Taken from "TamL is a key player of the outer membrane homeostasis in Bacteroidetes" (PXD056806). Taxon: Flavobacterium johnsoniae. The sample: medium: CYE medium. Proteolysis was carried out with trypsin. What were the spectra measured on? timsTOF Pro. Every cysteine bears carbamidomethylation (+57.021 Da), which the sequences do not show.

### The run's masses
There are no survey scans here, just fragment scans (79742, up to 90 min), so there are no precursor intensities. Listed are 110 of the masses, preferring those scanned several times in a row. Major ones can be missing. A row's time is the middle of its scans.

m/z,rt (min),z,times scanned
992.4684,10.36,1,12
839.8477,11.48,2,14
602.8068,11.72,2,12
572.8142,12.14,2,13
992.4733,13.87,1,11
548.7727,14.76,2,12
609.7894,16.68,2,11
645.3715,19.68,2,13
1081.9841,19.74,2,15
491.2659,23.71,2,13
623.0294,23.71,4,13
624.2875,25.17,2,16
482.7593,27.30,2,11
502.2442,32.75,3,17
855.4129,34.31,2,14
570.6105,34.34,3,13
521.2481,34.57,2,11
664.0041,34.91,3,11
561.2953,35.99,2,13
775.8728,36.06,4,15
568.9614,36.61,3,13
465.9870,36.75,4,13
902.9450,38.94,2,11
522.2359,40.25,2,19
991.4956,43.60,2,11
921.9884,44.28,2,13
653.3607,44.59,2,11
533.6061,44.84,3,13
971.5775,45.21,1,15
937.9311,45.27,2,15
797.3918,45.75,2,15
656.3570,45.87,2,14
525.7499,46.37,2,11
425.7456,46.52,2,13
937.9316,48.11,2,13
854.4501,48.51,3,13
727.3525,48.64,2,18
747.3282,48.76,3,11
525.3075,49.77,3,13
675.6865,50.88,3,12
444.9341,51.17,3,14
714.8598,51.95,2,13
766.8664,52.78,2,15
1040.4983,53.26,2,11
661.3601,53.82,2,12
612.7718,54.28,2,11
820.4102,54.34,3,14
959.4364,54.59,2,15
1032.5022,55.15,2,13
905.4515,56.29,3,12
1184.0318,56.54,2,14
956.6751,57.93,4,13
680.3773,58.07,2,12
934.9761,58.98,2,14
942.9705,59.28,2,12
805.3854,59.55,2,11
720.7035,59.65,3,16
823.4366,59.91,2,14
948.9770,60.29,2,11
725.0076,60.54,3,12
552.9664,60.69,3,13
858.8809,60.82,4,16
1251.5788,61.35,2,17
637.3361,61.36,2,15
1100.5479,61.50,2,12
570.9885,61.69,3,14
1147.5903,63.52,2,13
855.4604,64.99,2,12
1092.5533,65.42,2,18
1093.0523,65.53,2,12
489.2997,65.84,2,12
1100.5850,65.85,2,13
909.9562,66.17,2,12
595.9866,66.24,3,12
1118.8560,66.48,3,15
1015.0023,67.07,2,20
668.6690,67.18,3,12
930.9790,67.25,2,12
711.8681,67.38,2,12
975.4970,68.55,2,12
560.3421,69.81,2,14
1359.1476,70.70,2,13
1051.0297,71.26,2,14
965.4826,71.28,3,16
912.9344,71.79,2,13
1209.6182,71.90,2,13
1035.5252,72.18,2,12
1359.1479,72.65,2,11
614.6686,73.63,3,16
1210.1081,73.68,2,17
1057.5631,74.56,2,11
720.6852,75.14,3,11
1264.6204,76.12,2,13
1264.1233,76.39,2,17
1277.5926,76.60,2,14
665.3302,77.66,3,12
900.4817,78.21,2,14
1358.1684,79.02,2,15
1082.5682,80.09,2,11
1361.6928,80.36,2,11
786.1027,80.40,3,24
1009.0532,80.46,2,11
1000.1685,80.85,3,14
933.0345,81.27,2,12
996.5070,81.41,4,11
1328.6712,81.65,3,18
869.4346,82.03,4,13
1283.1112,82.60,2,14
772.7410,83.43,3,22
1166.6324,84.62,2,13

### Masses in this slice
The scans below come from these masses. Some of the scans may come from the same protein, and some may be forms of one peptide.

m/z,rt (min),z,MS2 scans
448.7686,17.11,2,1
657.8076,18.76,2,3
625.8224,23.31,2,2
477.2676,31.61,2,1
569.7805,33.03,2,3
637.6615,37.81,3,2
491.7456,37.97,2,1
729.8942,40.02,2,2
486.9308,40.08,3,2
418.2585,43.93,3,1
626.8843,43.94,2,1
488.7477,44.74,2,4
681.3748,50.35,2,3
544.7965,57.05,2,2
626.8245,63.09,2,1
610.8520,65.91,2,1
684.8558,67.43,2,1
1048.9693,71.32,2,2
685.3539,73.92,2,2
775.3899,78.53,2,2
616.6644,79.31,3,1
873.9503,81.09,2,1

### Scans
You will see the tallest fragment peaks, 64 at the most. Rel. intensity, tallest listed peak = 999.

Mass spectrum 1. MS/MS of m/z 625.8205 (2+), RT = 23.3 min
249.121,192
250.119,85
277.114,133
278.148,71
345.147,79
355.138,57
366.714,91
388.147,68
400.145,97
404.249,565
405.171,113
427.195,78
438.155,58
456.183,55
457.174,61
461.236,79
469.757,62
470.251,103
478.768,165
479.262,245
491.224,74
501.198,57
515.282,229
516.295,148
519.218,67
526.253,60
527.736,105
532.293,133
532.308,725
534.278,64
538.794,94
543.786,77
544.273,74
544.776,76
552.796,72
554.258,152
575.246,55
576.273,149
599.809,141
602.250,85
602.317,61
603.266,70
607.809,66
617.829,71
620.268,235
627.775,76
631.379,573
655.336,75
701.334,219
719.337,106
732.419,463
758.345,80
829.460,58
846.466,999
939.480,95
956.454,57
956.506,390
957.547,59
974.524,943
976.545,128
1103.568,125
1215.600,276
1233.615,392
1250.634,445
Candidate: FEQNTVQGSIK
Confidence: high, 99%
Not ruled out: none
Annotated peaks:
249.121 a2
277.114 b2
366.714 y7²⁺
388.147 b3-NH3
404.249 y4
405.171 b3
478.768 y9-H2O²⁺
479.262 y9-NH3²⁺
491.224 a4
515.282 y5-NH3
519.218 b4
532.308 y5
543.786 y10-NH3²⁺
602.250 b5-H2O
620.268 b5
631.379 y6
701.334 b6-H2O
719.337 b6
732.419 y7
846.466 y8
956.506 y9-H2O
974.524 y9
1103.568 y10
1250.634 prec

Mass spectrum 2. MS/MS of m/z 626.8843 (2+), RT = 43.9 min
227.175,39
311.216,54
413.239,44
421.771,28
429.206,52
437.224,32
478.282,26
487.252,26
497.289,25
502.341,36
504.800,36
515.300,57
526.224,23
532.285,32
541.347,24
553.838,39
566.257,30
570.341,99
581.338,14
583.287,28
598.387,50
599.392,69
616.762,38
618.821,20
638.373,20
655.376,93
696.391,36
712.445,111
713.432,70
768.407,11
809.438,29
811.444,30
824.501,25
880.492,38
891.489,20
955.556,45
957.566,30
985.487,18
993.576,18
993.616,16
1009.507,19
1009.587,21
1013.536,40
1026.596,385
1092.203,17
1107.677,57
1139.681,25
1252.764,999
Candidate: ILADKNPGALLK
Confidence: high, 99%
Not ruled out: none
Annotated peaks:
227.175 b2
413.239 b4
429.206 int ADKN
478.282 y9²⁺
497.289 b10²⁺
504.800 y10-H2O²⁺
553.838 b11²⁺
570.341 y11²⁺
598.387 y6
655.376 b6
712.445 y7
809.438 b8
880.492 b9
955.556 y9
993.576 b10
1026.596 y10
1139.681 y11
1252.764 prec

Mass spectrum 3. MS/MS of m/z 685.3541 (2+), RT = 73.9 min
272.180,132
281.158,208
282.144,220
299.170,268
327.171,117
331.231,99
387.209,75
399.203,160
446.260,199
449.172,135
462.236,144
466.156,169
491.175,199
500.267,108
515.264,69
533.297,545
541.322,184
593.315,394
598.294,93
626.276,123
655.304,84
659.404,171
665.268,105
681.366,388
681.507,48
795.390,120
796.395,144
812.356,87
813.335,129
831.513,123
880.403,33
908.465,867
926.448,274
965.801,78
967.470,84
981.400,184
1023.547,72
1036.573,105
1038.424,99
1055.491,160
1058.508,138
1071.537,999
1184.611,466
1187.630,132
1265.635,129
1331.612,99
Candidate: NAIYLDFSDAIK
Confidence: high, 99%
Not ruled out: none
Annotated peaks:
281.158 b3-H2O
282.144 b3-NH3
299.170 b3
331.231 y3
446.260 y4
462.236 b4
533.297 y5
795.390 y7
908.465 y8
1071.537 y9
1184.611 y10

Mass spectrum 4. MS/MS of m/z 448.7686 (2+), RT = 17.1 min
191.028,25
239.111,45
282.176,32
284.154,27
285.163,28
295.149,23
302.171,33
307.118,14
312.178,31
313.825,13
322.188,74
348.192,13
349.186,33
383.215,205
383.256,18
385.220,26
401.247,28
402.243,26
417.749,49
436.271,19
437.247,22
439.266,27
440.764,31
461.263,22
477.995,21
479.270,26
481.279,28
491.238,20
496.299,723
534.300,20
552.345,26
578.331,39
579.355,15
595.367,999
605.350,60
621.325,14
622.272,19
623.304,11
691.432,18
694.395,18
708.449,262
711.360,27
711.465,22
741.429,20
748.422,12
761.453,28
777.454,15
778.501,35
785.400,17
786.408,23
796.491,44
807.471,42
Candidate: TSIVIAHR
Confidence: high, 99%
Not ruled out: none
Annotated peaks:
295.149 y2-NH3
302.171 b3
312.178 y2
322.188 int IAH
383.215 y3
479.270 y4-NH3
496.299 y4
595.367 y5
708.449 y6

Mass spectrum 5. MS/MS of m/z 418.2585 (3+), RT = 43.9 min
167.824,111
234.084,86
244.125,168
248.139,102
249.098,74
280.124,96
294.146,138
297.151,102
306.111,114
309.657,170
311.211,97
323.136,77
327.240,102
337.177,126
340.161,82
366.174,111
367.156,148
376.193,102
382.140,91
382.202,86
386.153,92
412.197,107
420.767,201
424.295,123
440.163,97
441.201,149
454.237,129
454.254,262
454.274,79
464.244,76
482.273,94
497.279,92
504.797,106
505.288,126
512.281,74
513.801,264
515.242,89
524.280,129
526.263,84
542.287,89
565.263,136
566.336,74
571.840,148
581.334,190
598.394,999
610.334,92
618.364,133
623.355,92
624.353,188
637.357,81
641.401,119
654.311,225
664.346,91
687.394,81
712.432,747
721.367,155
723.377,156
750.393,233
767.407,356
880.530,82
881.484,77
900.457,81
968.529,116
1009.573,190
Candidate: ILADKNPGALLK
Confidence: fairly high, 90%
Not ruled out: none
Annotated peaks:
340.161 int NPGA
420.767 y8²⁺
504.797 y10-H2O²⁺
505.288 y10-NH3²⁺
513.801 y10²⁺
598.394 y6
637.357 b6-H2O
712.432 y7
1009.573 y10-NH3

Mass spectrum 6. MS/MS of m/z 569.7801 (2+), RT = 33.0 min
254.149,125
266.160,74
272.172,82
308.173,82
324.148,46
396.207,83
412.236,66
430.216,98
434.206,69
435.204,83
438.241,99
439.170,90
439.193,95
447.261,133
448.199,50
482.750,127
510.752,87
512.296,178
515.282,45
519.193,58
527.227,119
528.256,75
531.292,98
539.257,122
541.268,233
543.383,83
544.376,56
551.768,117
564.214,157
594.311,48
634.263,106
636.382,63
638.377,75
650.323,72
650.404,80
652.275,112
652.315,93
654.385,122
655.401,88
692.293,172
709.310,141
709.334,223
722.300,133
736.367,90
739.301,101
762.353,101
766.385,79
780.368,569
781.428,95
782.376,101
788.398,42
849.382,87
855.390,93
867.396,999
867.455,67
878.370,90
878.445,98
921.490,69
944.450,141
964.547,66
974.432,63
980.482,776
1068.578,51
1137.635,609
Candidate: GTLSADYFHK
Confidence: high, 99%
Not ruled out: none
Annotated peaks:
254.149 b3-H2O
266.160 y2-H2O
434.206 y7²⁺
448.199 int YFH
541.268 y9²⁺
594.311 y4
692.293 y5-NH3
709.334 y5
762.353 y6-H2O
780.368 y6
849.382 y7-H2O
855.390 b8
867.396 y7
974.432 b9-H2O
980.482 y8

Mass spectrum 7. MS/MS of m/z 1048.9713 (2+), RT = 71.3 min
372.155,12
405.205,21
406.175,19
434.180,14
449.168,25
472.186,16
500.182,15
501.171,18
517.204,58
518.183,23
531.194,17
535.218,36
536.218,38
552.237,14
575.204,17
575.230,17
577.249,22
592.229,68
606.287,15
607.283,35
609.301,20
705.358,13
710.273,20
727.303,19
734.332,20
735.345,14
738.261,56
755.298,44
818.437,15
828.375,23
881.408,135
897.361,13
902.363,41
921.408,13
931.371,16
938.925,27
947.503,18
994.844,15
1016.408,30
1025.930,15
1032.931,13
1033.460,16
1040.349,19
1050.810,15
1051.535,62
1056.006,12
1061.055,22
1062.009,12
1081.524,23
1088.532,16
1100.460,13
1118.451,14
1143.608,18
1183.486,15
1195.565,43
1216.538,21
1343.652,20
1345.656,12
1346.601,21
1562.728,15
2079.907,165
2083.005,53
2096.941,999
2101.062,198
Candidate: GYNAEGYFNTVFQNSTER
Confidence: high, 99%
Not ruled out: none
Annotated peaks:
405.205 y3
406.175 b4
517.204 b5-H2O
518.183 b5-NH3
535.218 b5
575.204 b6-NH3
592.229 b6
606.287 y5
727.303 a7
734.332 y6
738.261 b7-NH3
755.298 b7
881.408 y7
902.363 b8
938.925 y16²⁺
1016.408 b9
1081.524 y9
1195.565 y10
1216.538 b11
1562.728 y13

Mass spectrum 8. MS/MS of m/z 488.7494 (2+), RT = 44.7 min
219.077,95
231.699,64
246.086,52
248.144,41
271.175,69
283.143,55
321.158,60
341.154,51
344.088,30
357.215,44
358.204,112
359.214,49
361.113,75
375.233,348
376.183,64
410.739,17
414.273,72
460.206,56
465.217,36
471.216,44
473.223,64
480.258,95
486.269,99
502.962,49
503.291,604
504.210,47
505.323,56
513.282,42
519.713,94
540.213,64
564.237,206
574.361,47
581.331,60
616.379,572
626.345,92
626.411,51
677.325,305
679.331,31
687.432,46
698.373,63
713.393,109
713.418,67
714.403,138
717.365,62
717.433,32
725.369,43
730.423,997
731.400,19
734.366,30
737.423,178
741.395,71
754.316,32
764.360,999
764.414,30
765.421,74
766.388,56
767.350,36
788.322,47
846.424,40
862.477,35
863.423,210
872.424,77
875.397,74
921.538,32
Candidate: DMNLQSLR
Confidence: high, 99%
Not ruled out: none
Annotated peaks:
219.077 a2
271.175 y2-NH3
344.088 b3-NH3
358.204 y3-NH3
361.113 b3
375.233 y3
486.269 y4-NH3
503.291 y4
616.379 y5
713.393 y6-NH3
730.423 y6

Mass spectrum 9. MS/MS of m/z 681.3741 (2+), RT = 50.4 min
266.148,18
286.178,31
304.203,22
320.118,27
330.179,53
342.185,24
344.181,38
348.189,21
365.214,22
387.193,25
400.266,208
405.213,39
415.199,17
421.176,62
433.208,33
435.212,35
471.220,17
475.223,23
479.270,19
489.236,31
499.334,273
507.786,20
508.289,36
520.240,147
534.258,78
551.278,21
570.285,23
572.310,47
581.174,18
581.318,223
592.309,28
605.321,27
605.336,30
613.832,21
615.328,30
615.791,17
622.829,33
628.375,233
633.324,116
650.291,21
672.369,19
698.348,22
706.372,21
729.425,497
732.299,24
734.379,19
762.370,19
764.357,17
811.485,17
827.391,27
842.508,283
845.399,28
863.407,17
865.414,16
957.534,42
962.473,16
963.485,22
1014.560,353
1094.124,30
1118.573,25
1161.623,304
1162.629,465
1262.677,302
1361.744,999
Candidate: ALYGRNLENRR
Confidence: low, 60%
Not ruled out: none
Annotated peaks:
330.179 b3-H2O
348.189 b3
405.213 b4
479.270 y7²⁺
507.786 y8²⁺
672.369 prec-H2O²⁺
957.534 y7
1014.560 y8
1361.744 prec

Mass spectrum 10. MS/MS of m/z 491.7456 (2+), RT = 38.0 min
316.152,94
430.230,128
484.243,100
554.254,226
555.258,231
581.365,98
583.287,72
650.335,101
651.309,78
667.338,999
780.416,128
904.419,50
Candidate: SDILESYR
Confidence: fairly high, 90%
Not ruled out: none
Annotated peaks:
316.152 b3
554.254 y4
667.338 y5
780.416 y6

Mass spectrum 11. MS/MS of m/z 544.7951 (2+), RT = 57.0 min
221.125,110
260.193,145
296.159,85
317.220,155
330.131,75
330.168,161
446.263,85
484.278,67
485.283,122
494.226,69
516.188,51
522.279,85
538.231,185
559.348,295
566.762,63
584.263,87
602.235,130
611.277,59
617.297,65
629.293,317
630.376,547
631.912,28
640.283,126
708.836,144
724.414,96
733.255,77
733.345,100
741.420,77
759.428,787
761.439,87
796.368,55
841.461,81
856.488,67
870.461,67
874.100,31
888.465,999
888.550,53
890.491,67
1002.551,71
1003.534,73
Candidate: SLEEAIEGIK
Confidence: high, 99%
Not ruled out: none
Annotated peaks:
317.220 y3
330.131 int EEA
330.168 b3
446.263 y4
559.348 y5
741.420 y7-H2O
759.428 y7
870.461 y8-H2O
888.465 y8

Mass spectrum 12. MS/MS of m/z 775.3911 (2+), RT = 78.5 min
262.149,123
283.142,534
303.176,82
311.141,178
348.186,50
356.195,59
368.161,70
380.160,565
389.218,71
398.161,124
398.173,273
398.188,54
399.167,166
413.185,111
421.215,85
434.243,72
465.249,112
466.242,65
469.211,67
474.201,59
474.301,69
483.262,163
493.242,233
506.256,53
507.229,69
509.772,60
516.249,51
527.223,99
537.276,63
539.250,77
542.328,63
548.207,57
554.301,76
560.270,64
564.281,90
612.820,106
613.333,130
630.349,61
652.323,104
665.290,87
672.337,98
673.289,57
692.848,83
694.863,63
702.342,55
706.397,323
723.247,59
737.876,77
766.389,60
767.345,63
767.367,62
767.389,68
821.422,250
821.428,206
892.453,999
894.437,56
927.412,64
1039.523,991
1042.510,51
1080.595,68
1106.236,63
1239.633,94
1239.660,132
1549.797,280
Candidate: FYSLFADTMVLSR
Confidence: high, 99%
Not ruled out: none
Annotated peaks:
262.149 y2
283.142 a2
311.141 b2
380.160 b3-H2O
398.173 b3
474.301 y4
493.242 b4-H2O
692.848 y12-H2O²⁺
706.397 y6
766.389 prec-H2O²⁺
821.422 y7
892.453 y8
927.412 b8-H2O
1039.523 y9
1239.633 y11

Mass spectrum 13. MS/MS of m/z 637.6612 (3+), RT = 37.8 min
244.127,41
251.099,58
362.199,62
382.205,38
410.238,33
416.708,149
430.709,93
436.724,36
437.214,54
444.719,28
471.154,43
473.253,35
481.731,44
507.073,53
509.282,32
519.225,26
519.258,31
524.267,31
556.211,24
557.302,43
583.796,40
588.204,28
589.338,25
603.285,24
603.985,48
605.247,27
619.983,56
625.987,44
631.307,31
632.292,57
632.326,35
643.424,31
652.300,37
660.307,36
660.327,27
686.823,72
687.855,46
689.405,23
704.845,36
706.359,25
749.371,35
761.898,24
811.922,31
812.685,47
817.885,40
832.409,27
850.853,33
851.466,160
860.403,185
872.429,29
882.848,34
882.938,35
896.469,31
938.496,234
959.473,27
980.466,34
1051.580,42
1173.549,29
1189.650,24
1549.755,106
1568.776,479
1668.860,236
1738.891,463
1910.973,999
Candidate: TAAVGHDAHISYVNLTNK
Confidence: high, 99%
Not ruled out: none
Annotated peaks:
244.127 b3
362.199 y3
382.205 b5-H2O
430.709 b9²⁺
437.214 int DAHI
519.258 b6-H2O
589.338 y5
603.285 b12-H2O²⁺
652.300 b7
687.855 y12²⁺
832.409 a9
851.466 y7
860.403 b9
882.938 b17²⁺
896.469 y17-H2O²⁺
938.496 y8
1051.580 y9
1549.755 b15
1568.776 y14
1738.891 y16
1910.973 prec

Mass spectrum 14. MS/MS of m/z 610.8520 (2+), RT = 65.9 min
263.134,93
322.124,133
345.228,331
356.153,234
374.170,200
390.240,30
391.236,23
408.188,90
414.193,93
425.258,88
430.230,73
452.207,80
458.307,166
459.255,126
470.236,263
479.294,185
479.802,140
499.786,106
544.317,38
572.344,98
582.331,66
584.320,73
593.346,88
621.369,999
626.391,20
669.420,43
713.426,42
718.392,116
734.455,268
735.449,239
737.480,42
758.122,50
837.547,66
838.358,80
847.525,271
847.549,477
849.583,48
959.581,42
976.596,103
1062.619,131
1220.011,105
Candidate: GTSQILYIVAR
Confidence: high, 99%
Not ruled out: none
Annotated peaks:
345.228 y3
356.153 b4-H2O
374.170 b4
390.240 int ILY
430.230 int TSQI
458.307 y4
582.331 y10²⁺
621.369 y5
734.455 y6
847.549 y7
1062.619 y9

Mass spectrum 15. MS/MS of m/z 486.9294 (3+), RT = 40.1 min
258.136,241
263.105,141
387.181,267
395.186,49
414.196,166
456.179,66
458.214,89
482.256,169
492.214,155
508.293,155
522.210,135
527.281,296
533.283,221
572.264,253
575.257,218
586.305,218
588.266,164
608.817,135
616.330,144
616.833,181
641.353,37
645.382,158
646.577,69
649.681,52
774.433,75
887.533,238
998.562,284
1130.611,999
Candidate: NITDQIEKEQIK
Confidence: high, 99%
Not ruled out: none
Annotated peaks:
508.293 y8²⁺
572.264 b5
616.330 y10²⁺
616.833 y10²⁺+i
645.382 y5
774.433 y6
887.533 y7
998.562 y8-NH3
1130.611 y9

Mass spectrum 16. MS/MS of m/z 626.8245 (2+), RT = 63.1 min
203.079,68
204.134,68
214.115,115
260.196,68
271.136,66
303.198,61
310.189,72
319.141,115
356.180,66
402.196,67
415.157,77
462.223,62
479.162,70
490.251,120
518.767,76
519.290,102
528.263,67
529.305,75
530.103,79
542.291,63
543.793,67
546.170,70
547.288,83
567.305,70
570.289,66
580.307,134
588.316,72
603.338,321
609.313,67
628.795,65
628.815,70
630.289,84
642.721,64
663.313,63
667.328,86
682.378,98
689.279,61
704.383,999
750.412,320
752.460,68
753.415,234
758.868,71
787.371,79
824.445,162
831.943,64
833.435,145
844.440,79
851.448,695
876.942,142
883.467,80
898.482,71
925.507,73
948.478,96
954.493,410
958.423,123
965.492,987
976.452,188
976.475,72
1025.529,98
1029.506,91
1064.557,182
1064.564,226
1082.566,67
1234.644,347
Candidate: STVNFTIDDLK
Confidence: high, 99%
Not ruled out: none
Annotated peaks:
260.196 y2
402.196 b4
490.251 y4
603.338 y5
704.383 y6
833.435 y7-H2O
851.448 y7
948.478 y8-NH3
965.492 y8
1064.564 y9

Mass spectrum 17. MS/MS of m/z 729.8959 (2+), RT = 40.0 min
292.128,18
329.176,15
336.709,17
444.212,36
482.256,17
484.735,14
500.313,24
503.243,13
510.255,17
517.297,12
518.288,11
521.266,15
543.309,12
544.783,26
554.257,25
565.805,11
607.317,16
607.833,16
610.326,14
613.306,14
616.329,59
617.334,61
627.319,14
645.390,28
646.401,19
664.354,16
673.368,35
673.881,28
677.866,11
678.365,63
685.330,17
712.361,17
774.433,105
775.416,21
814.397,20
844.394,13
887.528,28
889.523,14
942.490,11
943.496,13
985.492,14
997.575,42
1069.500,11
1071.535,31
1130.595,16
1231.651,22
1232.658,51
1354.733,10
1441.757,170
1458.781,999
The same neutral mass as scan 15, in a different charge state and at about the same time. Shared peaks include that scan's y5, y6, y7, y9 and y10²⁺.
Candidate: NITDQIEKEQIK
Confidence: high, 99%
Not ruled out: none
Annotated peaks:
329.176 b3
444.212 b4
517.297 y4
554.257 b5-H2O
565.805 y9²⁺
607.317 y10-H2O²⁺
616.329 y10²⁺
645.390 y5
664.354 y11-NH3²⁺
774.433 y6
814.397 b7
887.528 y7
942.490 b8
943.496 b8+i
997.575 y8-H2O
1071.535 b9
1130.595 y9
1231.651 y10
1458.781 prec

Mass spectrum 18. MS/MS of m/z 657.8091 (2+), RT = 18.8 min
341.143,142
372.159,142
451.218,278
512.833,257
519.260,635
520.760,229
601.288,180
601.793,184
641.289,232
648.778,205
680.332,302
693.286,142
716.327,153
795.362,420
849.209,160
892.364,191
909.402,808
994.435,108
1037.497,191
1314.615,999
Candidate: NYKNDGDSVFR
Confidence: fairly high, 90%
Not ruled out: none
Annotated peaks:
680.332 y6
795.362 y7
909.402 y8
1037.497 y9

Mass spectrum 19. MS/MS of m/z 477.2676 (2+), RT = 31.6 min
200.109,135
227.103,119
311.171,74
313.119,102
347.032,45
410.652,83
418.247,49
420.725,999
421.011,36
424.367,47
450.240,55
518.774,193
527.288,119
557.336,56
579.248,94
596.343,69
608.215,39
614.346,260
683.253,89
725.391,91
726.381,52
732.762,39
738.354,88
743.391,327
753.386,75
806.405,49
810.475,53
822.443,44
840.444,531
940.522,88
Candidate: IPEGPLAEK
Confidence: high, 99%
Not ruled out: none
Annotated peaks:
227.103 int PE
420.725 y8²⁺
596.343 y6-H2O
614.346 y6
743.391 y7
840.444 y8

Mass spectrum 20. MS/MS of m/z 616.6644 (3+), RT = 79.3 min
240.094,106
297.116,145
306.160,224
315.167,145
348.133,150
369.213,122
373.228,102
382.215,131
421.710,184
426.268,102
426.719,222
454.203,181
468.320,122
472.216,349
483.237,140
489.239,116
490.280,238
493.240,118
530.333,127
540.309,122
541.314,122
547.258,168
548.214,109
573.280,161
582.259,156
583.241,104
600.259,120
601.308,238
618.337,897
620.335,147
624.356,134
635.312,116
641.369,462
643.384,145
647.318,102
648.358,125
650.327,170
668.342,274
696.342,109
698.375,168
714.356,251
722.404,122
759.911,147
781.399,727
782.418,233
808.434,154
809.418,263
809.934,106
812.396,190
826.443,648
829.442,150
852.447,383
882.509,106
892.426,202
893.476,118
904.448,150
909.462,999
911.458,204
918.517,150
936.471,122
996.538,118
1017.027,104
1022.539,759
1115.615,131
Candidate: GQTGQQLLLGAYQALMR
Confidence: high, 99%
Not ruled out: none
Annotated peaks:
306.160 y2
426.719 y7²⁺
454.203 b5-H2O
468.320 int QLLL
472.216 b5
490.280 y4
582.259 b6-H2O
583.241 b6-NH3
601.308 y5-NH3
618.337 y5
696.342 b7-NH3
781.399 y6
808.434 b8-H2O
809.418 b8-NH3
826.443 b8
852.447 y7
892.426 y8-NH3
909.462 y8
996.538 b10
1022.539 y9

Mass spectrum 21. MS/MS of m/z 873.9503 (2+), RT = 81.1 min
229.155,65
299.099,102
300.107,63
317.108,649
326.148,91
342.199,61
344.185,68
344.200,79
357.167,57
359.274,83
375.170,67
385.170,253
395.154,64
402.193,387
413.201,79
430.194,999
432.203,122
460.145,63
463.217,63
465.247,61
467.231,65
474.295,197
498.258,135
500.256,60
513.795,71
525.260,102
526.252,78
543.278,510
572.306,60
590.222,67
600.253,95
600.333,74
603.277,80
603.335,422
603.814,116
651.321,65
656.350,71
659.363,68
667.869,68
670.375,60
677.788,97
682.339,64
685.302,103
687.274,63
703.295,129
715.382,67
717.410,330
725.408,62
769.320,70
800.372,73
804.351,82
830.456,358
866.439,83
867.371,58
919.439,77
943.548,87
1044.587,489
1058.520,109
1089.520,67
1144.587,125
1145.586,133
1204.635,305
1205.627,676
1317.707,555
Candidate: DSNILCTLNIEDLVK
Confidence: high, 99%
Not ruled out: none
Annotated peaks:
229.155 y2-NH3
299.099 b3-H2O
317.108 b3
375.170 int LCT
430.194 b4
474.295 y4
513.795 y9-H2O²⁺
525.260 b5-H2O
526.252 b5-NH3
543.278 b5
603.335 y5
659.363 y11²⁺
685.302 b6-H2O
703.295 b6
804.351 b7
830.456 y7
943.548 y8
1044.587 y9
1144.587 b10
1145.586 b10+i
1204.635 y10
1317.707 y11

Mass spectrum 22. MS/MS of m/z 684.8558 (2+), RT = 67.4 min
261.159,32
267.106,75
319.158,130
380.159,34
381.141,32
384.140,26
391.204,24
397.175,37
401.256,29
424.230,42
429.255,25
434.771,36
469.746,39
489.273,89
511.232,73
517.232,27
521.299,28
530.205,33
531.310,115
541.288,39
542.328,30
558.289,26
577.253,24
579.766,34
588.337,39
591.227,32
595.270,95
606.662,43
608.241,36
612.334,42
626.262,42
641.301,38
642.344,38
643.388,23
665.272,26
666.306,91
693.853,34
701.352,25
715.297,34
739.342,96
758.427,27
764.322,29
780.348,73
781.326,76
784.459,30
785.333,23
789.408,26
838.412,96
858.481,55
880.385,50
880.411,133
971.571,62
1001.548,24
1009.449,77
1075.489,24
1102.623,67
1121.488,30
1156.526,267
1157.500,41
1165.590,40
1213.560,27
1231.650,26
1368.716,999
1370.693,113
Candidate: HEMLDLVVIDGK
Confidence: fairly high, 90%
Not ruled out: none
Annotated peaks:
267.106 b2
319.158 y3
511.232 b4
531.310 y5
608.241 b5-H2O
626.262 b5
739.342 b6
838.412 b7
858.481 y8
971.571 y9
1102.623 y10
1165.590 b10
1231.650 y11
1368.716 prec

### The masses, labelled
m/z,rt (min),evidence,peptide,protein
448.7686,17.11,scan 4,TSIVIAHR,"ATP-binding cassette, subfamily B, MsbA (A0A1M5KJ47)"
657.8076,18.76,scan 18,NYKNDGDSVFR,succinate dehydrogenase (A5FEM1)
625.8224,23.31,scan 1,FEQNTVQGSIK,rpsH
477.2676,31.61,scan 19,IPEGPLAEK,succinate dehydrogenase (A5FEM1)
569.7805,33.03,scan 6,GTLSADYFHK,succinate dehydrogenase (A5FEM1)
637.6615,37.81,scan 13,TAAVGHDAHISYVNLTNK,Hypothetical lipoprotein (A5FK44)
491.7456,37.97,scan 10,SDILESYR,"Cl-channel, voltage-gated family protein (A5FBK4)"
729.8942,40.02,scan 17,NITDQIEKEQIK,Predicted collagenase (Porphyromonas type) MEROPS family U32 (A5FLH8)
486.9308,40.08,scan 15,NITDQIEKEQIK,Predicted collagenase (Porphyromonas type) MEROPS family U32 (A5FLH8)
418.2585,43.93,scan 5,ILADKNPGALLK,"Cl-channel, voltage-gated family protein (A5FBK4)"
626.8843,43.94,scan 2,ILADKNPGALLK,"Cl-channel, voltage-gated family protein (A5FBK4)"
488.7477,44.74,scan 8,DMNLQSLR,"ATP-binding cassette, subfamily B, MsbA (A0A1M5KJ47)"
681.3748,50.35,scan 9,ALYGRNLENRR (uncertain),"Curli production assembly/transport component CsgG (A0A1J7CIJ0), if the peptide is right"
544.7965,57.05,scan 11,SLEEAIEGIK,succinate dehydrogenase (A5FEM1)
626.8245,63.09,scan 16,STVNFTIDDLK,Predicted collagenase (Porphyromonas type) MEROPS family U32 (A5FLH8)
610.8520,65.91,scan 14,GTSQILYIVAR,"Cl-channel, voltage-gated family protein (A5FBK4)"
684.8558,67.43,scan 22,HEMLDLVVIDGK,succinate dehydrogenase (A5FEM1)
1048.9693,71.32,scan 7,GYNAEGYFNTVFQNSTER,"ATP-binding cassette, subfamily B, MsbA (A0A1M5KJ47)"
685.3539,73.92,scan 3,NAIYLDFSDAIK,succinate dehydrogenase (A5FEM1)
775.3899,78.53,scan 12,FYSLFADTMVLSR,Predicted collagenase (Porphyromonas type) MEROPS family U32 (A5FLH8)
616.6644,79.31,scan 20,GQTGQQLLLGAYQALMR,succinate dehydrogenase (A5FEM1)
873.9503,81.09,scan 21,DSNILCTLNIEDLVK,"Cl-channel, voltage-gated family protein (A5FBK4)"

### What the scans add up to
- Scans 2, 5, 10, 14 and 21: 4 peptides of Cl-channel, voltage-gated family protein (Fjoh_4402, A5FBK4). These scans cover residues 97-107, 304-315, 460-474 and 581-588 of its 598 residues.
- Scans 3, 6, 11, 18, 19, 20 and 22: 7 peptides of succinate dehydrogenase (Fjoh_3325, A5FEM1). These scans cover residues 6-14, 84-94, 159-175, 188-199, 351-362, 494-503 and 521-530 of its 636 residues.
- Scans 4, 7 and 8: 3 peptides of ATP-binding cassette, subfamily B, MsbA (SAMN05444388_10396, A0A1M5KJ47). These scans cover residues 245-262, 436-443 and 557-564 of its 609 residues.
- Scans 12, 15, 16 and 17: 3 peptides of Predicted collagenase (Porphyromonas type) MEROPS family U32 (Fjoh_0903, A5FLH8). These scans cover residues 43-53, 131-143 and 152-163 of its 413 residues.